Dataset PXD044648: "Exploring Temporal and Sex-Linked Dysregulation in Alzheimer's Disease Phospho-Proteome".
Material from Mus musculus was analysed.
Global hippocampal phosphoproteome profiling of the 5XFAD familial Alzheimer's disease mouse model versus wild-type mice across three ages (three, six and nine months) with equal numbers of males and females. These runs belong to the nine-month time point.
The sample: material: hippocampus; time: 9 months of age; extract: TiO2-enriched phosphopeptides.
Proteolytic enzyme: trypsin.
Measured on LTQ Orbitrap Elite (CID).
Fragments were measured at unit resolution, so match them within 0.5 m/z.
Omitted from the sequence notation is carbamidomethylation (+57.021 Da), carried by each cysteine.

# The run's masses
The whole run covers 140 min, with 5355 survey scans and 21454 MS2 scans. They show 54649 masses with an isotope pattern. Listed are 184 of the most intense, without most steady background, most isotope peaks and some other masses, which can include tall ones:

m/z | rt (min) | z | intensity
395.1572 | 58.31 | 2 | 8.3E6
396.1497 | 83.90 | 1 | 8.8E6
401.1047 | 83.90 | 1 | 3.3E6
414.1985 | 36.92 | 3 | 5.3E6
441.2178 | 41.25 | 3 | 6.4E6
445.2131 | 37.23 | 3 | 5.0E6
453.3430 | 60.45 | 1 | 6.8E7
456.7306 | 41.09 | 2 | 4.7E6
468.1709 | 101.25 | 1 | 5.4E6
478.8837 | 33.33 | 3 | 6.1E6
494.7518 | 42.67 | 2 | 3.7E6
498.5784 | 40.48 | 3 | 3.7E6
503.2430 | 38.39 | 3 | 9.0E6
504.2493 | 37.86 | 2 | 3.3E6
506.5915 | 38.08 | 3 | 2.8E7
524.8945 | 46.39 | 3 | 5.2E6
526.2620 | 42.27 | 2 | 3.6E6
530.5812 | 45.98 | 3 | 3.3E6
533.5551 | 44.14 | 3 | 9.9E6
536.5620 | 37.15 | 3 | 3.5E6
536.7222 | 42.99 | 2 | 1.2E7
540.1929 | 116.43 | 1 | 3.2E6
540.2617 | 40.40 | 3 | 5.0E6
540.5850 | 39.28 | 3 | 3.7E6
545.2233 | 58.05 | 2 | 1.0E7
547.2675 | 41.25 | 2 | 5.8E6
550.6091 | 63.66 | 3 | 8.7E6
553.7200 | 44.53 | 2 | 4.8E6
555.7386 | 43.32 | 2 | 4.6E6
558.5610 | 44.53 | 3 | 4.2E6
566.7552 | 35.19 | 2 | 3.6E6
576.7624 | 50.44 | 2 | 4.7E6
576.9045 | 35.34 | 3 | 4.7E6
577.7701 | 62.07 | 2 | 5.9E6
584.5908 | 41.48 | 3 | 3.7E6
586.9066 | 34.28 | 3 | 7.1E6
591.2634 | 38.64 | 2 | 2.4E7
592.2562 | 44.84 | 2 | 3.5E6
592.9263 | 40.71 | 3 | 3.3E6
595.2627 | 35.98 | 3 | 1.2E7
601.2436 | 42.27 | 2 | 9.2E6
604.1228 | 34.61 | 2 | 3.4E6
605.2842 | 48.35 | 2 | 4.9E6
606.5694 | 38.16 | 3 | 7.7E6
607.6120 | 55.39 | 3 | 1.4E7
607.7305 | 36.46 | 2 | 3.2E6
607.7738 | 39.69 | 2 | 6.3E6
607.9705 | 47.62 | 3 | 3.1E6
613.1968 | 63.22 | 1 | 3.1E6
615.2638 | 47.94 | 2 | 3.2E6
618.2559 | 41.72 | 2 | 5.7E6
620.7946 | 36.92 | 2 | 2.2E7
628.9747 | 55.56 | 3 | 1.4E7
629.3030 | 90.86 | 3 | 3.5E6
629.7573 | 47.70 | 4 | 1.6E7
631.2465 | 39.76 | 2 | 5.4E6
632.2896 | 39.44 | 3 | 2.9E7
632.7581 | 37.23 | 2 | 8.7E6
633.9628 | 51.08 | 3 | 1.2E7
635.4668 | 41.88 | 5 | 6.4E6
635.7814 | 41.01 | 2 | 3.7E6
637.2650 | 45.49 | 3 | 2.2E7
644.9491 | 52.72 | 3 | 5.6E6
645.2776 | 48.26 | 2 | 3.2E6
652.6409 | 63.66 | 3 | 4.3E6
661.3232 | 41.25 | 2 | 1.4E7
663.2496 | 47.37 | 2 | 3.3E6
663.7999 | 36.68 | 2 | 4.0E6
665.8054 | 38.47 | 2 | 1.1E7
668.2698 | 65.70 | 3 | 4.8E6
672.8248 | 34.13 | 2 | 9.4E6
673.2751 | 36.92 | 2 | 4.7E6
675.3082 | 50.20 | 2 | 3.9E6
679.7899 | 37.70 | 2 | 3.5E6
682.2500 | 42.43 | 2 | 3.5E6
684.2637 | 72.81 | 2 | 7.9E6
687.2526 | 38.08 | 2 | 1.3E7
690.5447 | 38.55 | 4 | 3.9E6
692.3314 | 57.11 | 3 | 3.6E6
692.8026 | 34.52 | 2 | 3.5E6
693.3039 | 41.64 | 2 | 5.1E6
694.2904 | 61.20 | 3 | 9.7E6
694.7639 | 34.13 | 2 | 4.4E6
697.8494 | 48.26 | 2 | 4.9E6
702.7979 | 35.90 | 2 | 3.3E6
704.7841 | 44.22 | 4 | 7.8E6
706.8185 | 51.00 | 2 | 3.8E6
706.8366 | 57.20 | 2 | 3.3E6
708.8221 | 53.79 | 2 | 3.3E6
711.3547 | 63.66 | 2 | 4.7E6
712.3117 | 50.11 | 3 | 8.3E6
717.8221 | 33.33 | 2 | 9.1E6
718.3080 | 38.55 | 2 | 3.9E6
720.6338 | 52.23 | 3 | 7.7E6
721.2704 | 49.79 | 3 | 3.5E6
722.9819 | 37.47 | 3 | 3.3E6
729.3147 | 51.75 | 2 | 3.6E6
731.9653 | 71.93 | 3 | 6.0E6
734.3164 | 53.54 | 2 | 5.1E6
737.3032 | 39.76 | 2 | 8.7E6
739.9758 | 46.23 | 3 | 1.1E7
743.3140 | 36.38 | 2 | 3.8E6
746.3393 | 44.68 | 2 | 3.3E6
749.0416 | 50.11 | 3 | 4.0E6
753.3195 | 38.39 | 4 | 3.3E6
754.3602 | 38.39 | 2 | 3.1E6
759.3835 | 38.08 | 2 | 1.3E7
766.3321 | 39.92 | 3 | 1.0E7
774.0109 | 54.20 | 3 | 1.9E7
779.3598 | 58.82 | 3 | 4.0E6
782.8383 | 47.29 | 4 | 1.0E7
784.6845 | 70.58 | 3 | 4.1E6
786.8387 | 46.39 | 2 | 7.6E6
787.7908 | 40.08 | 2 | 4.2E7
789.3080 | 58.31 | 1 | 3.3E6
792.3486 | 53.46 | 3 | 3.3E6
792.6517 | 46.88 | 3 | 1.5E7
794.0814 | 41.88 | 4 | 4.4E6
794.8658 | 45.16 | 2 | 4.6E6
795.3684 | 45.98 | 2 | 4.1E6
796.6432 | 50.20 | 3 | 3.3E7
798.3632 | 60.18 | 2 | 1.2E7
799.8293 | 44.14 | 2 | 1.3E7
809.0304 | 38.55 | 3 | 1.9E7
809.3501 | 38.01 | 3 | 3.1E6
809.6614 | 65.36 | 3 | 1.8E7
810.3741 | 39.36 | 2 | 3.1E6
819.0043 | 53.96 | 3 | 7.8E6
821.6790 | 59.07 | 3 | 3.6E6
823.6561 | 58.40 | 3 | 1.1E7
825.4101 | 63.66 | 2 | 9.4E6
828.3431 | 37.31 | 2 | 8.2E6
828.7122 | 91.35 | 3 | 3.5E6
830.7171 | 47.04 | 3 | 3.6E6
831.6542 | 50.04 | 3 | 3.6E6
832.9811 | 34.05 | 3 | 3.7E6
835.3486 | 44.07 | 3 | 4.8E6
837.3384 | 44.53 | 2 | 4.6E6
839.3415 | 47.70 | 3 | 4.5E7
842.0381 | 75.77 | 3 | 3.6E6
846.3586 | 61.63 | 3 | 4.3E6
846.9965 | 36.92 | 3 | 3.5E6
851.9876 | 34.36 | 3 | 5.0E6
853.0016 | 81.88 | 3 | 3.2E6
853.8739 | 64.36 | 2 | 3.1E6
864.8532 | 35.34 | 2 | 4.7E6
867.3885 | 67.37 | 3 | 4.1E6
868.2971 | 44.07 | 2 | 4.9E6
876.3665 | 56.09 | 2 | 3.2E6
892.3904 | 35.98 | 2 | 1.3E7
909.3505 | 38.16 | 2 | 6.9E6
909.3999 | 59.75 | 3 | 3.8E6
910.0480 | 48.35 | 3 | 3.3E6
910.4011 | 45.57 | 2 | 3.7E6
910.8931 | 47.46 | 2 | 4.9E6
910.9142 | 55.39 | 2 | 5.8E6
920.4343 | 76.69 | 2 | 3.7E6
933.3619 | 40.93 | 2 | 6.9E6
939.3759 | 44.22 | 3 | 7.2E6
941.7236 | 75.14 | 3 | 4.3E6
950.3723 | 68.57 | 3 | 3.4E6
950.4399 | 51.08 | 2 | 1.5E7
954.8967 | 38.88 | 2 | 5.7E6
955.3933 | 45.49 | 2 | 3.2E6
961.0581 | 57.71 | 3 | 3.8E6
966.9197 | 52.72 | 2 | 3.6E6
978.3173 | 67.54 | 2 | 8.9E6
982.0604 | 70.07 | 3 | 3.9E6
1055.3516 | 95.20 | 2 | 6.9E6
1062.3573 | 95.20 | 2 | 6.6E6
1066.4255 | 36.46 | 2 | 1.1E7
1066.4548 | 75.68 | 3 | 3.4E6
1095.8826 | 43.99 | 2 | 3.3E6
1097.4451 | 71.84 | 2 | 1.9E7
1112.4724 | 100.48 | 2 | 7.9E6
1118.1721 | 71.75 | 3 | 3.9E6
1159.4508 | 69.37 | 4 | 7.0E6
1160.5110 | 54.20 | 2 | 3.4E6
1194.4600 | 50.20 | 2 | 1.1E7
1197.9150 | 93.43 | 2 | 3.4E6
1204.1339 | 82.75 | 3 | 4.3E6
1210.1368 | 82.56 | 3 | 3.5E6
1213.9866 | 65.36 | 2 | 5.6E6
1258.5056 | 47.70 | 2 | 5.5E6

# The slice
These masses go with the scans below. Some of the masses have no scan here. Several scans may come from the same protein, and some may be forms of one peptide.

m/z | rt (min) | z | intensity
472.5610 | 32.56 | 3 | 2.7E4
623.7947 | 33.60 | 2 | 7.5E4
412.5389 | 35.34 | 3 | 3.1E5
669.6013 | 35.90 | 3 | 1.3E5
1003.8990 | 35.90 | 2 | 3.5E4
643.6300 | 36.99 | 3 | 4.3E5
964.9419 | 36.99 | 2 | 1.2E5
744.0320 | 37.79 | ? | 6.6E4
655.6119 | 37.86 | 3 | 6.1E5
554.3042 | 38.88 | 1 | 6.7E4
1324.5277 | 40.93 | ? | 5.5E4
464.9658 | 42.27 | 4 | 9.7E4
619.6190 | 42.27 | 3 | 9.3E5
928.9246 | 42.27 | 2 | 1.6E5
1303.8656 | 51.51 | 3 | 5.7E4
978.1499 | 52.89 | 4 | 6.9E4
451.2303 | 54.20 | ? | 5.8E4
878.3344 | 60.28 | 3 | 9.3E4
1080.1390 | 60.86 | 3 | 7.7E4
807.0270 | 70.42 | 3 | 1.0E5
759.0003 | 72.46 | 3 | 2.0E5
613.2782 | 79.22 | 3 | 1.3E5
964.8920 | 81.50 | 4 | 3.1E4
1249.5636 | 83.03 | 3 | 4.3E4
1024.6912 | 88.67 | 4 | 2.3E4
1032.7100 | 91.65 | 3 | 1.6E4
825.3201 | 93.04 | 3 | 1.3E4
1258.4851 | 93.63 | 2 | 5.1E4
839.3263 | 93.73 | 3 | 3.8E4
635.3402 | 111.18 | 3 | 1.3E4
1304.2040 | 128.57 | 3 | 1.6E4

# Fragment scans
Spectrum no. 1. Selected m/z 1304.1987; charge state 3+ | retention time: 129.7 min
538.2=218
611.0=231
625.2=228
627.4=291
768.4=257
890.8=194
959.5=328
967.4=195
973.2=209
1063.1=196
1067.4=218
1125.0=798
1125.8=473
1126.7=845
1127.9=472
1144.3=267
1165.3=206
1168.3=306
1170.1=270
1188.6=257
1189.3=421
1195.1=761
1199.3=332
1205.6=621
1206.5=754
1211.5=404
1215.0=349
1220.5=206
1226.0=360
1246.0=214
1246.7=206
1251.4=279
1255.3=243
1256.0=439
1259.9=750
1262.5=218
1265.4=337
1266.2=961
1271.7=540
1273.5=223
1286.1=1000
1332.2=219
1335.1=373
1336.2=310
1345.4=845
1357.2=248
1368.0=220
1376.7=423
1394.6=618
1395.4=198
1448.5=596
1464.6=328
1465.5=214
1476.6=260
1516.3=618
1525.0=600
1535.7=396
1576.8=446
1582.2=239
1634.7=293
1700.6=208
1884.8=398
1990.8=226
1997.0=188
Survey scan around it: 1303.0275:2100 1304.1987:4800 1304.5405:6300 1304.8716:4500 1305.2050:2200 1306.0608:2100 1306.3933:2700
Match: EAQGQEGEEAEEGEEKEEEEGAAATSPPAEEAAS(ph)PEK via the M+1 peak [less likely]; alternatively EAQGQEGEEAEEGEEKEEEEGAAATS(ph)PPAEEAASPEK via the M+1 peak [less likely]
Positional isomers that this scan does not fully resolve.
Source protein: Neurofilament heavy polypeptide (Nefh, P19246), if the peptide is right
Peak labels (first sequence):
  1205.6 y11+
  1464.6 y14+
  1535.7 y15+
  768.4 y15++
  1376.7 y26++
  625.2 b6-H2O+
  1476.6 y28++ or b29-H2O++
  1465.5 y14+ isotope

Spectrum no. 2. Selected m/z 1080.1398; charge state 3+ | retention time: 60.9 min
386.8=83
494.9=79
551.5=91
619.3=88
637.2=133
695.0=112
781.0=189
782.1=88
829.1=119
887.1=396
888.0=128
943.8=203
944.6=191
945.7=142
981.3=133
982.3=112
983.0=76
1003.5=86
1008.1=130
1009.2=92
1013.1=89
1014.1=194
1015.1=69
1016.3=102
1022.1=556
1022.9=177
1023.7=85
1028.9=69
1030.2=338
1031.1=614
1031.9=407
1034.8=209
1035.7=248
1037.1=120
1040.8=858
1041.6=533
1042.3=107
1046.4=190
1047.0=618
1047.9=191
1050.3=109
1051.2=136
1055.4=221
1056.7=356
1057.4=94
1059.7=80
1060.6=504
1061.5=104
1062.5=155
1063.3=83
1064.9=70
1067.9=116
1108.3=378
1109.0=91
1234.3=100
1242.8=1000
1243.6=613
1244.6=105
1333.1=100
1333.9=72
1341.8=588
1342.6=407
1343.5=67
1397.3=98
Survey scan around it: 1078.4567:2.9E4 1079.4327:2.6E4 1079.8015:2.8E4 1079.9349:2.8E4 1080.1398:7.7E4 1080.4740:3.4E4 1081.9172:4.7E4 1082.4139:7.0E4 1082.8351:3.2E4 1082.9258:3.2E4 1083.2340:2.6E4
Match: GDGGST(ph)PTPGDSLQNPDTASEALSEPESQRR via the M+2 peak [about even]; alternatively GDGGS(ph)TPTPGDSLQNPDTASEALSEPESQRR via the M+2 peak [less likely]; alternatively GDGGSTPT(ph)PGDSLQNPDTASEALSEPESQRR via the M+2 peak [less likely]
Positional isomers that this scan does not fully resolve.
Source protein: Mitoguardin 2 (Miga2, Q8BK03)
Peak labels (first sequence):
  386.8 y6++
  494.9 y8++
  551.5 y9++
  695.0 y12++
  887.1 y16++
  1008.1 y18++
  1064.9 y19++
  1108.3 y20++
  1242.8 y23++
  1341.8 y25++
  1003.5 y28+++
  1060.6 y30+++
  1059.7 b22-H2O++
  1047.0 precursor-H3PO4+++

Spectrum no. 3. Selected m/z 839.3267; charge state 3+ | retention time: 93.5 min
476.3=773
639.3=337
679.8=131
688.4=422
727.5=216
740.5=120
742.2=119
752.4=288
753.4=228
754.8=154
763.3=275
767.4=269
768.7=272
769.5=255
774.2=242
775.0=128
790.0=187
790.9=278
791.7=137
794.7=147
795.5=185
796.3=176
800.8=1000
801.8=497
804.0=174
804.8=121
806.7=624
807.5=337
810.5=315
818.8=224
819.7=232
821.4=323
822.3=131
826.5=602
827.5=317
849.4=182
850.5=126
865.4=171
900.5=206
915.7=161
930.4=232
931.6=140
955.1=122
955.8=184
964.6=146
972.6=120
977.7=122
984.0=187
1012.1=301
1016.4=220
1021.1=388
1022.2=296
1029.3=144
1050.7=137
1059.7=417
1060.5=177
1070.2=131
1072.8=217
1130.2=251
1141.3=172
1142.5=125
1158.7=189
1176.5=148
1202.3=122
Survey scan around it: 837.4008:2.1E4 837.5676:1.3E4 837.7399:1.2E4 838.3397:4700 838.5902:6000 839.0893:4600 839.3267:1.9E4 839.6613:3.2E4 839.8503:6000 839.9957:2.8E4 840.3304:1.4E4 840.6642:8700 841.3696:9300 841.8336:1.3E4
Match: (ac)-ASGDDS(ph)PIFEDDES(ph)PLYSLEK [highly likely]; alternatively (ac)-AS(ph)GDDSPIFEDDES(ph)PLYSLEK [less likely]
Positional isomers that this scan does not fully resolve.
Source protein: Fas apoptotic inhibitory molecule 1 (Faim, D3Z3C1)
Peak labels (first sequence):
  476.3 y4+
  639.3 y5+
  752.4 y6+
  849.4 y7+
  1016.4 y8+
  688.4 y11++
  826.5 y13++
  1130.2 y18++
  1158.7 y19++
  1202.3 y20++
  865.4 b8+
  1141.3 b10+
  1021.1 b17++
  767.4 b8-H3PO4+
  806.7 precursor-H3PO4+++
  850.5 y7+ isotope
  1142.5 b10+ isotope

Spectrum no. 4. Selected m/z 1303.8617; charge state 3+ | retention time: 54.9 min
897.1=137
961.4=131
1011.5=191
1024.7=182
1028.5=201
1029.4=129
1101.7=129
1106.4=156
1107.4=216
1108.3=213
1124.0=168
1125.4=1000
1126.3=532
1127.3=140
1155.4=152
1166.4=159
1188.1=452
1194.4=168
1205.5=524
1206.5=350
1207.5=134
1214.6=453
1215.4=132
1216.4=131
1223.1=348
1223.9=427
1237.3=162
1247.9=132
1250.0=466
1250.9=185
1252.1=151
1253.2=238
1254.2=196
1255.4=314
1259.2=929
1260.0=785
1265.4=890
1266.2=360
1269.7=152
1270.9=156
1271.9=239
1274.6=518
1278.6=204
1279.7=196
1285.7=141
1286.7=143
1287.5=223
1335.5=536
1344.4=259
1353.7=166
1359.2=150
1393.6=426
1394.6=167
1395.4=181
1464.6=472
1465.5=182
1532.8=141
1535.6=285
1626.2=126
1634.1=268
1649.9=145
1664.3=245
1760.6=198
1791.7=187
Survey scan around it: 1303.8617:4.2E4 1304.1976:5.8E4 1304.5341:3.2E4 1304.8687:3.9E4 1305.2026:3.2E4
Match: EAQGQEGEEAEEGEEKEEEEGAAATS(ph)PPAEEAASPEK [more likely than not]; alternatively EAQGQEGEEAEEGEEKEEEEGAAATSPPAEEAAS(ph)PEK [less likely]
Positional isomers that this scan does not fully resolve.
Source protein: Neurofilament heavy polypeptide (Nefh, P19246)
Peak labels (first sequence):
  1028.5 y10+
  1125.4 y11+
  1393.6 y13+
  1464.6 y14+
  1535.6 y15+
  897.1 y18++
  1634.1 y31++
  1287.5 b12+
  1124.0 b20++
  1188.1 b22++
  1223.9 b23++
  1259.2 b24++
  1649.9 y32-H3PO4++
  1214.6 b23-H2O++
  1250.0 b24-H2O++
  961.4 y19++ or y27+++
  1344.4 b13+ or b26-H3PO4++
  1126.3 y11+ isotope
  1394.6 y13+ isotope
  1465.5 y14+ isotope

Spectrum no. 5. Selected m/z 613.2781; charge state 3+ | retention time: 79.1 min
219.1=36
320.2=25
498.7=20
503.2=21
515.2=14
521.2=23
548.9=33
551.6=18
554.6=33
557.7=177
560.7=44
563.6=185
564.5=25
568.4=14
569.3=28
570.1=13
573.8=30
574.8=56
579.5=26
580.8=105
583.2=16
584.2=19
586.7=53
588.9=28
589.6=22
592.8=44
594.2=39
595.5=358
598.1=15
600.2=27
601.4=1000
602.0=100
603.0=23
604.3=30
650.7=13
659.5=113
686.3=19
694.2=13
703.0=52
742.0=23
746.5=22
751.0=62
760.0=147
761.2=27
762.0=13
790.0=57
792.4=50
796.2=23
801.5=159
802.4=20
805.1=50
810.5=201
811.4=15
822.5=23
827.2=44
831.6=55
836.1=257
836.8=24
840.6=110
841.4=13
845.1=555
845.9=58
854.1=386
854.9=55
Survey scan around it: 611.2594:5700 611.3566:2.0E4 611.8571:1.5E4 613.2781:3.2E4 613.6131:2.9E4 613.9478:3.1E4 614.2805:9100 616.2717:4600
Match: SATSSS(ph)PGSPLHSLETSL [about even]; alternatively SATSSSPGS(ph)PIHSLETSL [less likely]; alternatively SATSSS(ph)PGSPIHSLETSL [less likely]
Source protein: Plasma membrane calcium-transporting ATPase 1 (Atp2b1, G5E829) (or a close relative)
Peak labels (first sequence):
  219.1 y2+
  320.2 y3+
  703.0 y13++
  746.5 y14++
  790.0 y15++
  840.6 y16++
  601.4 b6+
  595.5 b12++
  760.0 b15++
  810.5 b16++
  854.1 b17++
  503.2 b6-H3PO4+
  600.2 b7-H3PO4+
  801.5 b16-H2O++
  805.1 b17-H3PO4++
  845.1 b17-H2O++
  580.8 precursor-H3PO4+++

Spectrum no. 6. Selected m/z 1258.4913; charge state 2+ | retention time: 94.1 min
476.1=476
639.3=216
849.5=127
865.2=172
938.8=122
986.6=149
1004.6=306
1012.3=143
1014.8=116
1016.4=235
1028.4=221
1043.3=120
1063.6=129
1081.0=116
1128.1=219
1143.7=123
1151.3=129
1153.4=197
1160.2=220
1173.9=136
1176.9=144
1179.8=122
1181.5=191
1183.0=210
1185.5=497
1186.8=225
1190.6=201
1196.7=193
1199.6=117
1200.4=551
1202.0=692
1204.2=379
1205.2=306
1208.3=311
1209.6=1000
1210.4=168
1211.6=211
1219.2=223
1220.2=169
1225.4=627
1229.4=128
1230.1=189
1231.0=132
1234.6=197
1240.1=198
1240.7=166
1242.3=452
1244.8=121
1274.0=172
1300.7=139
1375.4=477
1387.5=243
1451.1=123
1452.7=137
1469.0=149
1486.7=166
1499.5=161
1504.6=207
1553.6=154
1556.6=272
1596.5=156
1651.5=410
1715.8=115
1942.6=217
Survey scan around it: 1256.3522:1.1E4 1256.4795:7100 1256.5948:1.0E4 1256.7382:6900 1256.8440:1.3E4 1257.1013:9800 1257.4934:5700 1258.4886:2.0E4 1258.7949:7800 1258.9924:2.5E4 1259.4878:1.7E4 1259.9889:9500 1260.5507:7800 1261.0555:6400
The same neutral mass as scan 3, in a different charge state. The peaks in common include that scan's b8+, y4+, y5+, y7+, y8+ and y20++.
Match: (ac)-ASGDDS(ph)PIFEDDES(ph)PLYSLEK [almost certain]
Source protein: Fas apoptotic inhibitory molecule 1 (Faim, D3Z3C1)
Peak labels:
  476.1 y4+
  639.3 y5+
  849.5 y7+
  1016.4 y8+
  1375.4 y11+
  1504.6 y12+
  1651.5 y13+
  1014.8 y16++
  1202.0 y20++
  865.2 b8+
  1012.3 b9+
  1553.6 y13-H3PO4+
  1081.0 y18-H3PO4++
  1043.3 b10-H3PO4+
  1942.6 b17-H3PO4+
  1209.6 precursor-H3PO4++

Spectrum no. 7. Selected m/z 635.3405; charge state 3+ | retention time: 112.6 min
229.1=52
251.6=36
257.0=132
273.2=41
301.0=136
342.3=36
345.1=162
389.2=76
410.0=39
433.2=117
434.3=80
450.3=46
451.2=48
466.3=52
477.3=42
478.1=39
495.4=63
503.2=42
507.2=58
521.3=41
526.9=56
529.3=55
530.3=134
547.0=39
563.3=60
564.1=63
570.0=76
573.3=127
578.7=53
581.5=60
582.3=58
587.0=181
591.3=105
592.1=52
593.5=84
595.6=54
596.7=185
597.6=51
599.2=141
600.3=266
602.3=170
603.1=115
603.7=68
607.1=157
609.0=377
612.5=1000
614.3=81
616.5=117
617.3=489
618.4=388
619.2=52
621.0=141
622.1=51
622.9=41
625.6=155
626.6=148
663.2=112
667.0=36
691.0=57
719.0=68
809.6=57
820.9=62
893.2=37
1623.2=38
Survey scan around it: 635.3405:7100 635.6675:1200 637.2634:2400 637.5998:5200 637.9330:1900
Match: none found

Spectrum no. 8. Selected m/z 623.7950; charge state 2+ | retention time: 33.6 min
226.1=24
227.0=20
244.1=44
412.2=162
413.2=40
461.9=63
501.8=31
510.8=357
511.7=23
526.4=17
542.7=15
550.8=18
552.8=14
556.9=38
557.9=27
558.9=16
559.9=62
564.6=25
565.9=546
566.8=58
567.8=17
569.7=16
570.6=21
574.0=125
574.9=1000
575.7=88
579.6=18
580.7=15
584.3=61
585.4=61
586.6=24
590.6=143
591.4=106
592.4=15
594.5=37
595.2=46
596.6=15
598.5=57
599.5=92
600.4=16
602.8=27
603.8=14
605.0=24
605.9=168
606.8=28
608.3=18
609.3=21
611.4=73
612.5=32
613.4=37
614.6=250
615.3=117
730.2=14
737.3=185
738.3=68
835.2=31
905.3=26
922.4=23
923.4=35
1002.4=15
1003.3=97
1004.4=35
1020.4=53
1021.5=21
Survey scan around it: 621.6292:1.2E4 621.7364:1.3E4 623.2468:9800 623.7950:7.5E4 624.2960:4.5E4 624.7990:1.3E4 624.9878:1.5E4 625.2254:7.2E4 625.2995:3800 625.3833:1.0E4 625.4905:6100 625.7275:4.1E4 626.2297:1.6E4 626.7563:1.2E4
Match: PEPSRST(ph)PAPK [about even]; alternatively PEPS(ph)RSTPAPK [less likely]; alternatively PEPSRS(ph)TPAPK [less likely]
Positional isomers that this scan does not fully resolve.
Source protein: H2B.U histone 2 (H2bu2, Q9D2U9)
Peak labels (first sequence):
  244.1 y2+
  412.2 y4+
  923.4 y8+
  1020.4 y9+
  510.8 y9++
  835.2 b7+
  1003.3 b9+
  226.1 y2-H2O+
  922.4 y9-H3PO4+
  737.3 b7-H3PO4+
  574.9 precursor-H3PO4++
  614.6 precursor-H2O++
  1004.4 b9+ isotope
  1021.5 y9+ isotope

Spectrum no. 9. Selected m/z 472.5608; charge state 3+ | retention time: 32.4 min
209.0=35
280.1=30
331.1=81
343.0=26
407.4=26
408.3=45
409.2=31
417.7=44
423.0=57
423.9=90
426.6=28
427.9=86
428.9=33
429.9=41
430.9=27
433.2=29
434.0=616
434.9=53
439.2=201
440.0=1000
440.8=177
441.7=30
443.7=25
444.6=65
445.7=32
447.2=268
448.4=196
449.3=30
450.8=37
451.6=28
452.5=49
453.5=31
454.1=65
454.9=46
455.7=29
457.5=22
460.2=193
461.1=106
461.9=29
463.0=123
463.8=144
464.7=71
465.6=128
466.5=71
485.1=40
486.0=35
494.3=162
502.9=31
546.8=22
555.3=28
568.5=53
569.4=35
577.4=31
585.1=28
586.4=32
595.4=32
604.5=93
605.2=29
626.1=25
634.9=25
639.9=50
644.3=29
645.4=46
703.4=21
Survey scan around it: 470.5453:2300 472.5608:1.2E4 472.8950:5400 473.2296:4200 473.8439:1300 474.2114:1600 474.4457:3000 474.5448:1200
Match: HAAPAPSAKSS(ph)PSK [about even]; alternatively HAAPAPSAKS(ph)SPSK [less likely]; alternatively HAAPAPS(ph)AKSSPSK [less likely]
Positional isomers that this scan does not fully resolve.
Source protein: Dihydropyrimidinase-related protein 1 (Crmp1, P97427)
Peak labels (first sequence):
  331.1 y3+
  604.5 y12++
  209.0 b2+
  280.1 b3+
  703.4 b8+
  460.2 b10++
  423.9 b13+++
  494.3 b11-H3PO4++
  586.4 b13-H3PO4++
  440.0 precursor-H3PO4+++

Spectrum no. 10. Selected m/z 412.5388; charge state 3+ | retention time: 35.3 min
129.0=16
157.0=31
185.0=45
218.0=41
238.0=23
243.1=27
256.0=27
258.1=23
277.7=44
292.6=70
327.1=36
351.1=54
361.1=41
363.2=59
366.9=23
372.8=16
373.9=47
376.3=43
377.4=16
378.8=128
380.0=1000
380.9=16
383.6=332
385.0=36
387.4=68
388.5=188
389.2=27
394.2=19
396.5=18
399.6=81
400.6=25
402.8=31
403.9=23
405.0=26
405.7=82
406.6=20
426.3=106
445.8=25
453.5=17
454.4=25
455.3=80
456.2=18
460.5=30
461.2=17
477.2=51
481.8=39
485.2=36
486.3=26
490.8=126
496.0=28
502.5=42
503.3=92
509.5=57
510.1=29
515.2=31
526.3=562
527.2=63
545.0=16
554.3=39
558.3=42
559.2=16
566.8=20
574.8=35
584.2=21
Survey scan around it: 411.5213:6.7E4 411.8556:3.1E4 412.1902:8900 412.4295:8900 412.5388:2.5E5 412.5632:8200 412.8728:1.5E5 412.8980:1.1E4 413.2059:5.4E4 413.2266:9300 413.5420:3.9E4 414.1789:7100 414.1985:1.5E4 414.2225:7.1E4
Match: SPAAVKS(ph)PAEAK [highly likely]
Source protein: Neurofilament heavy polypeptide (Nefh, P19246)
Peak labels:
  515.2 y5+
  405.7 y7++
  490.8 y9++
  526.3 y10++
  383.6 y11+++
  185.0 b2+
  327.1 b4+
  426.3 b5+
  554.3 b6+
  380.0 precursor-H3PO4+++

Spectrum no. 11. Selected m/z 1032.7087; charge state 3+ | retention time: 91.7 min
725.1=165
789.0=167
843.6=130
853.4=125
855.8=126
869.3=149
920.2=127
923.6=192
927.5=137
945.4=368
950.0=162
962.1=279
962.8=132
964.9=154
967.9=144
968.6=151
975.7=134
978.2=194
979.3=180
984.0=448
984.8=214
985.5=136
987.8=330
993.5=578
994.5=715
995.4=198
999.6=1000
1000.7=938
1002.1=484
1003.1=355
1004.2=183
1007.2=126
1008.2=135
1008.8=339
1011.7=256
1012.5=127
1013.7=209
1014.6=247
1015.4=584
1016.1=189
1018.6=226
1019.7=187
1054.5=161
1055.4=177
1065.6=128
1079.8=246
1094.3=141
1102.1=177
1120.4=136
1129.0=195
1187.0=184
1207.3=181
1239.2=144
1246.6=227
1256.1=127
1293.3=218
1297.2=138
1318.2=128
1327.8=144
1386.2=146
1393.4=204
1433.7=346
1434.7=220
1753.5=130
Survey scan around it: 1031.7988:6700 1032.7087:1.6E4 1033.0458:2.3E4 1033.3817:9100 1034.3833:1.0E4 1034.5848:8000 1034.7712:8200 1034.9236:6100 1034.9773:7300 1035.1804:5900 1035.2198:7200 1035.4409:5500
Match: GHLTSLQDAMCETMEGQLSS(ph)DPDS(ph)DPD [more likely than not]; alternatively GHLTSLQDAMCETMEGQLS(ph)SDPDS(ph)DPD [less likely]
Positional isomers that this scan does not fully resolve.
Source protein: Chaperone Ric-8A (Ric8a, Q3TIR3)
Peak labels (first sequence):
  725.1 y6+
  1007.2 y8+
  1094.3 y9+
  1207.3 y10+
  1753.5 y15+
  923.6 b9+
  1054.5 b10+
  945.4 b17++
  1002.1 b18++
  1129.0 b20++
  1187.0 b21++
  1433.7 b25++

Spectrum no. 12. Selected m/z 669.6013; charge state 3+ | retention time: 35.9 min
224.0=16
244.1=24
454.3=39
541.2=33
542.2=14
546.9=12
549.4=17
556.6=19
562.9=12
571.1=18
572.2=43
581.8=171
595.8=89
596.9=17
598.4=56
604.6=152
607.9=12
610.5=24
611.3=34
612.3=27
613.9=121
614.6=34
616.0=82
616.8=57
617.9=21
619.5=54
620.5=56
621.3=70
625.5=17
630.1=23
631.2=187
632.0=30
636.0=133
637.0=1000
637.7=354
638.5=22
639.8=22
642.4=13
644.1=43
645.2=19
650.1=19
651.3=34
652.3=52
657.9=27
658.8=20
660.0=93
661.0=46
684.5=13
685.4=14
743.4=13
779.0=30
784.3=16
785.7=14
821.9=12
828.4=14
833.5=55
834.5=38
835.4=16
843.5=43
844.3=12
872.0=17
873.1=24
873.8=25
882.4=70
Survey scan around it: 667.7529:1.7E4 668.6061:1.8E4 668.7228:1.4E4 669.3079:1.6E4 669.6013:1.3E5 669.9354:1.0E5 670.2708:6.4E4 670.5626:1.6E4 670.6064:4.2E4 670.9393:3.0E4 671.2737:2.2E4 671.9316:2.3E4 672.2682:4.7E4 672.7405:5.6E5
Match: S(ph)PGEAKS(ph)PGEAKS(ph)PAEPK [highly likely]
Source protein: Neurofilament heavy polypeptide (Nefh, P19246)
Peak labels:
  244.1 y2+
  541.2 y5+
  595.8 y11++
  779.0 y14++
  843.5 y15++
  581.8 y16+++
  613.9 y17+++
  610.5 y6-H3PO4+
  833.5 b16-H3PO4++
  637.0 precursor-H3PO4+++
  542.2 y5+ isotope

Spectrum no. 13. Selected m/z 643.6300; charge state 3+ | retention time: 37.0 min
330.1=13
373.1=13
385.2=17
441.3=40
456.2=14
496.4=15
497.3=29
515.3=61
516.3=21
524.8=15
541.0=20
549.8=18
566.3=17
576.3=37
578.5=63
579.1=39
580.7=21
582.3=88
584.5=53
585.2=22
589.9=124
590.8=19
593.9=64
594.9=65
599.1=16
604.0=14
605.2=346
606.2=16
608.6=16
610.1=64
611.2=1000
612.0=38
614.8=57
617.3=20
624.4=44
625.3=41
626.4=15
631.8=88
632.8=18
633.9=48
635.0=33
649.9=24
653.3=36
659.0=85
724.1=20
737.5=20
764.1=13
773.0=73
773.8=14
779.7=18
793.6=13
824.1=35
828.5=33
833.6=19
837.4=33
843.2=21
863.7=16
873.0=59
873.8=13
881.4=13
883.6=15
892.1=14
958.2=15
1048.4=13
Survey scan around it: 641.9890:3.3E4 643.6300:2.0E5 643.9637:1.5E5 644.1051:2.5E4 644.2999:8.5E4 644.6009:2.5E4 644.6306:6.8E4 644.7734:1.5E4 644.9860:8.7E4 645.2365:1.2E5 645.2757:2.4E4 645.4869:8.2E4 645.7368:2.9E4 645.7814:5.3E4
Match: SPAEAKS(ph)PAEAKS(ph)PATVK [highly likely]
Source protein: Neurofilament heavy polypeptide (Nefh, P19246)
Peak labels:
  515.3 y5+
  441.3 y8++
  589.9 y11++
  737.5 y13++
  773.0 y14++
  837.4 y15++
  541.0 y11-H3PO4++
  824.1 y16-H3PO4++
  653.3 b7-H3PO4+
  659.0 b13-H3PO4++
  843.2 b17-H3PO4++
  582.3 y16+++ or y17-H3PO4+++
  611.2 precursor-H3PO4+++
  516.3 y5+ isotope

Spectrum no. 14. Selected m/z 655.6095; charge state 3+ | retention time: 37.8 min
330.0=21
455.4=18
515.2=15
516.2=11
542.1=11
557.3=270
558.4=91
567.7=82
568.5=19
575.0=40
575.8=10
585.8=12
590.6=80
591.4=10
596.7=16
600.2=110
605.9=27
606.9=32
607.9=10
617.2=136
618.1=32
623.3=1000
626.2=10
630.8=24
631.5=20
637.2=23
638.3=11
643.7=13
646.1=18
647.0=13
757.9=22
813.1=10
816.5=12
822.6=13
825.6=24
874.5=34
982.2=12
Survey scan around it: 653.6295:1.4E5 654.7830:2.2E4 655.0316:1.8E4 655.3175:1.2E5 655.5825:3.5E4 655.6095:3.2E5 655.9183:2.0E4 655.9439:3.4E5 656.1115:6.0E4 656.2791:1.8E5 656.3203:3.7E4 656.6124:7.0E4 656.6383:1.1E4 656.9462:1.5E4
Match: S(ph)PGEAKS(ph)PAAVKS(ph)PAEAK [more likely than not]
Source protein: Neurofilament heavy polypeptide (Nefh, P19246), if the peptide is right
Peak labels:
  575.0 y11++
  757.9 y14++
  567.7 y16+++
  600.2 y17+++
  874.5 b16++
  330.0 y3-NH3+
  825.6 b16-H3PO4++
  623.3 precursor-H3PO4+++

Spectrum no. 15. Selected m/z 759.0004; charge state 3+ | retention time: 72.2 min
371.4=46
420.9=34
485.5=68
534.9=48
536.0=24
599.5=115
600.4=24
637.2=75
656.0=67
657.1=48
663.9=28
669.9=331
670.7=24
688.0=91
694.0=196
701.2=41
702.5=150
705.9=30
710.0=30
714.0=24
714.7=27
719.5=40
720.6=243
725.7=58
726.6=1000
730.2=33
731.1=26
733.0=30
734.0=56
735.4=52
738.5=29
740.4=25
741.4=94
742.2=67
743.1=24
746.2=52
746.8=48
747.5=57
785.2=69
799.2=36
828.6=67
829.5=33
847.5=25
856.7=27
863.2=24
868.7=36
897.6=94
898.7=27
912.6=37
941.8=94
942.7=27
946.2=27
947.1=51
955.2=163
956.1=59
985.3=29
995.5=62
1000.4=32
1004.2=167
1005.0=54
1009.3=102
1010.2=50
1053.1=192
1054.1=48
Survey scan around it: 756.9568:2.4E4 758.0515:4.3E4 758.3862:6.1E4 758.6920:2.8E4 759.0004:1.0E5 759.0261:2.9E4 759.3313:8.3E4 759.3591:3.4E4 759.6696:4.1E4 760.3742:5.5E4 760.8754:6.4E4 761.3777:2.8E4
Match: AVDS(ph)S(ph)SEEIEVEVPVVDRR [about even]; alternatively AVDS(ph)SS(ph)EEIEVEVPVVDRR [less likely]; alternatively AVDSS(ph)S(ph)EEIEVEVPVVDRR [less likely]
Positional isomers that this scan does not fully resolve.
Source protein: Soluble lamin-associated protein of 75 kDa (Fam169a, Q5XG69)
Peak labels (first sequence):
  741.4 y6+
  599.5 y10++
  720.6 y12++
  995.5 y16++
  1053.1 y17++
  702.5 y17+++
  1004.2 y17-H3PO4++
  726.6 precursor-H3PO4+++

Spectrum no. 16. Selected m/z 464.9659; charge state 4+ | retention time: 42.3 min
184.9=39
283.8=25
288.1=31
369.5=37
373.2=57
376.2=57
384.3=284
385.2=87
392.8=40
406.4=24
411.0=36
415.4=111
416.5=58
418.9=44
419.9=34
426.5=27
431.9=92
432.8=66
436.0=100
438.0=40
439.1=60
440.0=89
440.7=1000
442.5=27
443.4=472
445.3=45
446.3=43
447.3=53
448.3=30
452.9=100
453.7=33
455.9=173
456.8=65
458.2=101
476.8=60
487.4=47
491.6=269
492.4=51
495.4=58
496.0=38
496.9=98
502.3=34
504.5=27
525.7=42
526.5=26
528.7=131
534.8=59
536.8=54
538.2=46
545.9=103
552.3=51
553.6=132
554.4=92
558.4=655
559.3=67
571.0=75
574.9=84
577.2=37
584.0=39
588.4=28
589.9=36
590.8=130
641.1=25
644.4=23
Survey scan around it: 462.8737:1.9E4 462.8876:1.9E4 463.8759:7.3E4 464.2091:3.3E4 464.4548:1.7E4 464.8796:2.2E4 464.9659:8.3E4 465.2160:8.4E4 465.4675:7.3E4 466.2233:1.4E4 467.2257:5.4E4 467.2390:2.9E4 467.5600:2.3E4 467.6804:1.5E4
Match: SPAEAKS(ph)PIEVKS(ph)PEK [highly likely]; alternatively S(ph)PAEAKSPIEVKS(ph)PEK [less likely]
Positional isomers that this scan does not fully resolve.
Source protein: Neurofilament heavy polypeptide (Nefh, P19246)
Peak labels (first sequence):
  373.2 y3+
  384.3 y6++
  553.6 y9++
  491.6 y12+++
  558.4 y14+++
  590.8 y15+++
  545.9 b10++
  496.9 b10-H3PO4++ or y8-NH3++
  440.7 precursor-H3PO4++++

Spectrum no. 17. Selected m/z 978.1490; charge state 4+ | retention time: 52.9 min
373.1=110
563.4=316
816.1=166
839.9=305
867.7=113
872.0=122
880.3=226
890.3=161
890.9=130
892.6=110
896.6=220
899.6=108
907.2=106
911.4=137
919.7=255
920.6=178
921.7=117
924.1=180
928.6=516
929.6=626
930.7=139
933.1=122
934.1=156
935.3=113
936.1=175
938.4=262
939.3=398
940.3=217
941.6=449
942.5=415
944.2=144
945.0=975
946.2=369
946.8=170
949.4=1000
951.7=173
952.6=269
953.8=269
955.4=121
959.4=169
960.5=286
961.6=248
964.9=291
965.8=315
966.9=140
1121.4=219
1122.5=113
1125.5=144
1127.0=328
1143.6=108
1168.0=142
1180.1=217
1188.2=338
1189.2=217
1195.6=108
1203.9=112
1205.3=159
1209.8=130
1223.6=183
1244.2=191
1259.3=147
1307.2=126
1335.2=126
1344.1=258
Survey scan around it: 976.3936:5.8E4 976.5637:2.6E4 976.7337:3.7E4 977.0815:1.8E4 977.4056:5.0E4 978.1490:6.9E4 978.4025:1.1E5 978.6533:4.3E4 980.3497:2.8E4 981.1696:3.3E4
Match: EAQGQEGEEAEEGEEKEEEEGAAATS(ph)PPAEEAASPEK [more likely than not]; alternatively EAQGQEGEEAEEGEEKEEEEGAAATSPPAEEAAS(ph)PEK [less likely]; alternatively EAQGQEGEEAEEGEEKEEEEGAAAT(ph)SPPAEEAASPEK [less likely]
Positional isomers that this scan does not fully resolve.
Source protein: Neurofilament heavy polypeptide (Nefh, P19246)
Peak labels (first sequence):
  373.1 y3+
  1125.5 y11+
  563.4 y11++
  1188.2 b22++
  1223.6 b23++
  1259.3 b24++
  928.6 y27-H3PO4+++
  1143.6 b21-H2O++
  1344.1 b26-H3PO4++
  953.8 precursor-H3PO4++++

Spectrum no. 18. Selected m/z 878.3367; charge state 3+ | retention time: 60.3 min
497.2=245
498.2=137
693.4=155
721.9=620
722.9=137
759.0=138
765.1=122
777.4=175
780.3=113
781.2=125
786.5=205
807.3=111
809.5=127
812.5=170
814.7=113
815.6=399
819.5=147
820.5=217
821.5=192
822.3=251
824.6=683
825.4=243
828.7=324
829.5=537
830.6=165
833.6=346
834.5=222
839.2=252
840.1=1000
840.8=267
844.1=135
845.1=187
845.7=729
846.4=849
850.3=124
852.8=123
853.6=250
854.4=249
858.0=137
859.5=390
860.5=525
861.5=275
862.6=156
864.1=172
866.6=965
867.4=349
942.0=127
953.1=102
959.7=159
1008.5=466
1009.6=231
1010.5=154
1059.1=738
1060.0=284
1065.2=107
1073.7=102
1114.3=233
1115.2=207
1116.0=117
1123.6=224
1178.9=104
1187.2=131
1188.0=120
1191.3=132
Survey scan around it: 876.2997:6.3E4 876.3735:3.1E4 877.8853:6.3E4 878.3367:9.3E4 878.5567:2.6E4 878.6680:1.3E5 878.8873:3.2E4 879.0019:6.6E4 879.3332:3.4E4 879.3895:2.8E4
Match: DGSEQTDEEAEGPFS(ph)DDEMVTHK [more likely than not]; alternatively DGSEQTDEEAEGPFSDDEMVT(ph)HK [less likely]
Positional isomers that this scan does not fully resolve.
Source protein: Receptor expression-enhancing protein 3 (Reep3, Q99KK1)
Peak labels (first sequence):
  859.5 y7+
  693.4 y11++
  721.9 y12++
  786.5 y13++
  1008.5 y17++
  1059.1 y18++
  840.1 y22+++
  1191.3 b11+
  845.7 precursor-H3PO4+++

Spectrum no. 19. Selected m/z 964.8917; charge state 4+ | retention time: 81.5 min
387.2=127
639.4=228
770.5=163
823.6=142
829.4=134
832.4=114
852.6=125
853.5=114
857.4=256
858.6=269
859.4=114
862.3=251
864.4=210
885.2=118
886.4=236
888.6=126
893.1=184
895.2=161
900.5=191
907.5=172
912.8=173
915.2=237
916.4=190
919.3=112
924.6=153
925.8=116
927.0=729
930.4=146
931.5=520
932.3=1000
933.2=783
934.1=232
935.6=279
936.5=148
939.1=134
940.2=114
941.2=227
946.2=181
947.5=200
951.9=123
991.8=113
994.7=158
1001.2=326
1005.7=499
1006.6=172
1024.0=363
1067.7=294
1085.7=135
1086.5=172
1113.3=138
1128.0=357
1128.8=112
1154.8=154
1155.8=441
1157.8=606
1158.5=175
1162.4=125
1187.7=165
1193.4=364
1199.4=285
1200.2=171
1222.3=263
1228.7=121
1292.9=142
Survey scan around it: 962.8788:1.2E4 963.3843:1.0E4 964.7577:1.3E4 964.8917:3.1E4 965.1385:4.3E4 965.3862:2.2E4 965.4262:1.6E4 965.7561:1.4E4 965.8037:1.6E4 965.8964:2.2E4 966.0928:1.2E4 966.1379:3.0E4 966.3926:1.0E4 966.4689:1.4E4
Match: SSSRGSSEAS(ph)PS(ph)RDAS(ph)PGGPGGPGFASTDISMYTLSR [less likely]; alternatively S(ph)SSRGSSEAS(ph)PSRDAS(ph)PGGPGGPGFASTDISMYTLSR [less likely]; alternatively SSS(ph)RGSSEAS(ph)PSRDAS(ph)PGGPGGPGFASTDISMYTLSR [less likely]; alternatively SS(ph)SRGSSEAS(ph)PSRDAS(ph)PGGPGGPGFASTDISMYTLSR [less likely]
Positional isomers that this scan does not fully resolve.
Source protein: Voltage-dependent calcium channel gamma-8 subunit (Cacng8, Q8VHW2), if the peptide is right
Peak labels (first sequence):
  639.4 y5+
  770.5 y6+
  857.4 y7+
  1085.7 y9+
  823.6 y15++
  1113.3 b11+
  1001.2 b19++
  1154.8 b23++
  951.9 b19-H3PO4++
  895.2 b17-H3PO4++ or b16++
  1128.0 b33+++ or y32+++
  1199.4 y34+++ or b35+++

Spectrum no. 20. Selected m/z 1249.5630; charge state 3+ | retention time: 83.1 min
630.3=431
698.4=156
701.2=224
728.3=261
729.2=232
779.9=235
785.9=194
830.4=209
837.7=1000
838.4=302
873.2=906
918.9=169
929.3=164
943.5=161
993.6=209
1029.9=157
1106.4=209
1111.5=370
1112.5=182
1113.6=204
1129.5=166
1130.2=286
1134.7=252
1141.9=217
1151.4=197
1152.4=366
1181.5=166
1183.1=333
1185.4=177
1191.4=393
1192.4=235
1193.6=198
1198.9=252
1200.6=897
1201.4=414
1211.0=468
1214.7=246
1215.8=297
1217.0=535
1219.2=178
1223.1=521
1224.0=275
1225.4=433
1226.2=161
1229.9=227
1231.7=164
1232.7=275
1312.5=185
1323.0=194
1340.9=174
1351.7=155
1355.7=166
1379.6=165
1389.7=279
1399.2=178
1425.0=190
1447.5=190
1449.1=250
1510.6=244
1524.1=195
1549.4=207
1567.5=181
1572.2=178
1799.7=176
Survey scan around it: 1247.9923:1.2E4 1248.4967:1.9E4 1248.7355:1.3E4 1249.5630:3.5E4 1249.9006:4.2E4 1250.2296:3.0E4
Match: GFPELALGTQDAGSEGAADDVAPSS(ph)PNPALEAPTQER via the M+1 peak [about even]; alternatively GFPELALGTQDAGSEGAADDVAPS(ph)SPNPALEAPTQER via the M+1 peak [less likely]; alternatively GFPELALGTQDAGSEGAADDVAPSS(ph)PN(deam)PALEAPTQER [less likely]
Source protein: 1-phosphatidylinositol 4,5-bisphosphate phosphodiesterase eta-2 (Plch2, A2AP18)
Peak labels (first sequence):
  630.3 y5+
  701.2 y6+
  830.4 y7+
  943.5 y8+
  1111.5 y10+
  1225.4 y11+
  728.3 b7+
  1129.5 b11+
  1200.6 b12+
  1152.4 y23-H3PO4++
  1217.0 precursor-H3PO4+++

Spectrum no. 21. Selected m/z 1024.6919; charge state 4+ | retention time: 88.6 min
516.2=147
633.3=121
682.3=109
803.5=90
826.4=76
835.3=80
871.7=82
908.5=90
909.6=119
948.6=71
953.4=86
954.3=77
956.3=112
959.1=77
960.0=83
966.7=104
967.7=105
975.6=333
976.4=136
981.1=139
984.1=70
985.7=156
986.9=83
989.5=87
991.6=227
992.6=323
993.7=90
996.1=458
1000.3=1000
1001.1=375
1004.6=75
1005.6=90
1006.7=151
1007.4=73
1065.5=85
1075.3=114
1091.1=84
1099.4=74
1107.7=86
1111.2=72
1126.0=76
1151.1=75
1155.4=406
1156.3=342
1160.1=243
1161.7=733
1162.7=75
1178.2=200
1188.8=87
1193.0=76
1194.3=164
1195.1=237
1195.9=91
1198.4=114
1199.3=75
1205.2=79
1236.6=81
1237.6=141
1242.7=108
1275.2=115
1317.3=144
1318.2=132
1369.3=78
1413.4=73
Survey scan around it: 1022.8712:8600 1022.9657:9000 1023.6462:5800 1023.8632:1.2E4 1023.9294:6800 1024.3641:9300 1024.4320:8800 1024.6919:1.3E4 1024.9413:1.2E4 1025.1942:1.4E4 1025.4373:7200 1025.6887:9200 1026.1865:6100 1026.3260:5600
Match: DSALEPVNGEVMDAALKPS(ph)LTTEDEDSTS(ph)EGLEEDLK via the M+1 peak [less likely]; alternatively DSALEPVNGEVMDAALKPSLT(ph)TEDEDSTS(ph)EGLEEDLK via the M+1 peak [less likely]; alternatively DSALEPVNGEVMDAALKPS(ph)LTTEDEDS(ph)TSEGLEEDLK via the M+1 peak [less likely]; alternatively DSALEPVNGEVMDAALKPSLTTEDEDS(ph)TS(ph)EGLEEDLK via the M+1 peak [less likely]
Positional isomers that this scan does not fully resolve.
Source protein: Soluble lamin-associated protein of 75 kDa (Fam169a, Q5XG69), if the peptide is right
Peak labels (first sequence):
  633.3 y5+
  803.5 y7+
  1099.4 y9+
  1178.2 y20++
  1161.7 y31+++
  516.2 b5+
  826.4 b8+
  1193.0 y21-H3PO4++
  989.5 y17++ or y26-H2O+++
  1000.3 precursor-H3PO4++++

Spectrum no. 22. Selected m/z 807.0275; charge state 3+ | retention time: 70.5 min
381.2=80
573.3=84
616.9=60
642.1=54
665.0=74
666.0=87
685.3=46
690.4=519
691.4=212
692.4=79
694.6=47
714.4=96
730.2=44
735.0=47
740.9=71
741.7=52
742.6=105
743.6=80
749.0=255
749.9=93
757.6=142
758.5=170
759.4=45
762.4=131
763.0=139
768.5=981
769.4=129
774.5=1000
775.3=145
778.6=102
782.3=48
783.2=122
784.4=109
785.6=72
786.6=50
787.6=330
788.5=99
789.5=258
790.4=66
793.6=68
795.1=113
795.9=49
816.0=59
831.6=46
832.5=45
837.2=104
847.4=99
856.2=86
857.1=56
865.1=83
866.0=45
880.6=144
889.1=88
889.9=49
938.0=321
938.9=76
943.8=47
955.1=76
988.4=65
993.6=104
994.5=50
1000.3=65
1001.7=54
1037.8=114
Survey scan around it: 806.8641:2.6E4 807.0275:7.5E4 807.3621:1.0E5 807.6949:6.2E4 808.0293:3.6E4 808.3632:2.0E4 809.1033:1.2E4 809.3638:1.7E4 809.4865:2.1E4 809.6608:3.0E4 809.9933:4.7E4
Match: ESEAQDSVSRGS(ph)DDSVPVISFK [about even]; alternatively ESEAQDSVSRGSDDS(ph)VPVISFK [less likely]; alternatively ESEAQDSVS(ph)RGSDDSVPVISFK [less likely]
Positional isomers that this scan does not fully resolve.
Source protein: Ribosomal protein S6 kinase delta-1 (Rps6kc1, Q8BLK9)
Peak labels (first sequence):
  381.2 y3+
  690.4 y6+
  789.5 y7+
  787.6 y14++
  837.2 y15++
  880.6 y16++
  938.0 y17++
  1037.8 y19++
  616.9 y12-H3PO4++
  831.6 y16-H3PO4++
  889.1 y17-H3PO4++
  666.0 y12++ or b13-H3PO4++
  865.1 b17-H3PO4++ or b16++
  774.5 precursor-H3PO4+++
  691.4 y6+ isotope
  790.4 y7+ isotope

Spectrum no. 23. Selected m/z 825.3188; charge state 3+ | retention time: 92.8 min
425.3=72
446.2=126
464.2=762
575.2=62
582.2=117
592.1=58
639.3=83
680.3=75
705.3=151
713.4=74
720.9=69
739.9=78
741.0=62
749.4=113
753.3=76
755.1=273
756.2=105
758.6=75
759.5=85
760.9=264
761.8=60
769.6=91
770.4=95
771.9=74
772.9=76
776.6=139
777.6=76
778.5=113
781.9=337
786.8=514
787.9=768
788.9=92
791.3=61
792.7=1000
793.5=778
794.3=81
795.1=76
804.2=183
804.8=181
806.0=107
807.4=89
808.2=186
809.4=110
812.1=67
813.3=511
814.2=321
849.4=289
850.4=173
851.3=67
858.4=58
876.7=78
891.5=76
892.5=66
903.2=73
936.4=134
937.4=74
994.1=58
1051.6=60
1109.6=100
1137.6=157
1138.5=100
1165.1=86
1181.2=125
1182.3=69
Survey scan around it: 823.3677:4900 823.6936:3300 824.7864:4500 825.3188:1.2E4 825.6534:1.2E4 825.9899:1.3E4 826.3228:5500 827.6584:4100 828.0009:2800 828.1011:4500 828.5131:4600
Match: AS(ph)GDDS(ph)PIFEDDESPLYSLEK [highly likely]
Source protein: Fas apoptotic inhibitory molecule 1 (Faim, D3Z3C1)
Peak labels:
  639.3 y5+
  849.4 y7+
  425.3 y7++
  936.4 y8+
  786.8 y13++
  891.5 y15++
  903.2 b8+
  705.3 b12++
  813.3 b14++
  1109.6 y19-H2O++
  720.9 b13-H3PO4++
  760.9 b13-H2O++
  792.7 precursor-H3PO4+++
  850.4 y7+ isotope
  937.4 y8+ isotope

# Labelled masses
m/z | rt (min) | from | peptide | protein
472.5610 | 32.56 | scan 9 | HAAPAPSAKSS(ph)PSK (site uncertain) | Crmp1
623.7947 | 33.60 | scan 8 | PEPSRST(ph)PAPK (site uncertain) | H2bu2
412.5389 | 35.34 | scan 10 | SPAAVKS(ph)PAEAK | Nefh
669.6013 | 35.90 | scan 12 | S(ph)PGEAKS(ph)PGEAKS(ph)PAEPK | Nefh
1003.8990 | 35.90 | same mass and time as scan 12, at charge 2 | S(ph)PGEAKS(ph)PGEAKS(ph)PAEPK | Nefh
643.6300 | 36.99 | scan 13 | SPAEAKS(ph)PAEAKS(ph)PATVK | Nefh
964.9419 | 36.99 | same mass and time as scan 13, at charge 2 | SPAEAKS(ph)PAEAKS(ph)PATVK | Nefh
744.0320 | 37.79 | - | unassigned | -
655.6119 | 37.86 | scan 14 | S(ph)PGEAKS(ph)PAAVKS(ph)PAEAK (uncertain) | Nefh, if the peptide is right
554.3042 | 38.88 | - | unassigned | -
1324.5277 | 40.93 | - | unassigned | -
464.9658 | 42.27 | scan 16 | SPAEAKS(ph)PIEVKS(ph)PEK (site uncertain) | Nefh
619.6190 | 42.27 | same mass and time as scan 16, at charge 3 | SPAEAKS(ph)PIEVKS(ph)PEK (site uncertain) | Nefh
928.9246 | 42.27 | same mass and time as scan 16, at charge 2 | SPAEAKS(ph)PIEVKS(ph)PEK (site uncertain) | Nefh
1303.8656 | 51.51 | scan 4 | EAQGQEGEEAEEGEEKEEEEGAAATS(ph)PPAEEAASPEK (site uncertain) | Nefh
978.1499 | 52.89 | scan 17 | EAQGQEGEEAEEGEEKEEEEGAAATS(ph)PPAEEAASPEK (site uncertain) | Nefh
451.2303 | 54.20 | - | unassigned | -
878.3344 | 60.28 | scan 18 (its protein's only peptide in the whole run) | DGSEQTDEEAEGPFS(ph)DDEMVTHK (site uncertain) | Reep3 (rests on one peptide)
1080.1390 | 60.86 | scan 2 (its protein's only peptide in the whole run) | GDGGST(ph)PTPGDSLQNPDTASEALSEPESQRR via the M+2 peak (site uncertain) | Miga2 (rests on one peptide)
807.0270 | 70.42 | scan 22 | ESEAQDSVSRGS(ph)DDSVPVISFK (site uncertain) | Rps6kc1
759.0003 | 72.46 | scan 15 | AVDS(ph)S(ph)SEEIEVEVPVVDRR (site uncertain) | Fam169a
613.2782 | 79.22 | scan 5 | SATSSS(ph)PGSPLHSLETSL (site uncertain) | Atp2b1 (or a close relative)
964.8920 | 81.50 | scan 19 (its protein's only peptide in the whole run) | SSSRGSSEAS(ph)PS(ph)RDAS(ph)PGGPGGPGFASTDISMYTLSR (only a guess) | Cacng8, if the peptide is right (rests on one peptide)
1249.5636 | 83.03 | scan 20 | GFPELALGTQDAGSEGAADDVAPSS(ph)PNPALEAPTQER via the M+1 peak (modification uncertain) | Plch2
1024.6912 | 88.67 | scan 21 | DSALEPVNGEVMDAALKPS(ph)LTTEDEDSTS(ph)EGLEEDLK via the M+1 peak (only a guess) | Fam169a, if the peptide is right
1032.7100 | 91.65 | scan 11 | GHLTSLQDAMCETMEGQLSS(ph)DPDS(ph)DPD (site uncertain) | Ric8a
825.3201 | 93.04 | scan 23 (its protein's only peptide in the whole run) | AS(ph)GDDS(ph)PIFEDDESPLYSLEK | Faim (rests on one peptide)
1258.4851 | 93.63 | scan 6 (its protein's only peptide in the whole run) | (ac)-ASGDDS(ph)PIFEDDES(ph)PLYSLEK | Faim (rests on one peptide)
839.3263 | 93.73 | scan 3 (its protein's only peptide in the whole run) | (ac)-ASGDDS(ph)PIFEDDES(ph)PLYSLEK (site uncertain) | Faim (rests on one peptide)
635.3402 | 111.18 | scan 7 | unassigned | -
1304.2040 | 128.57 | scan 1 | EAQGQEGEEAEEGEEKEEEEGAAATSPPAEEAAS(ph)PEK via the M+1 peak (only a guess) | Nefh, if the peptide is right

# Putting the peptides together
- Scans 4, 10, 12, 13, 16 and 17: 5 peptides of Neurofilament heavy polypeptide (Nefh, P19246). These scans cover residues 475-511, 547-564, 625-642, 721-732 and 757-772 of its 1090 residues. Scans 1 and 14 may belong here too.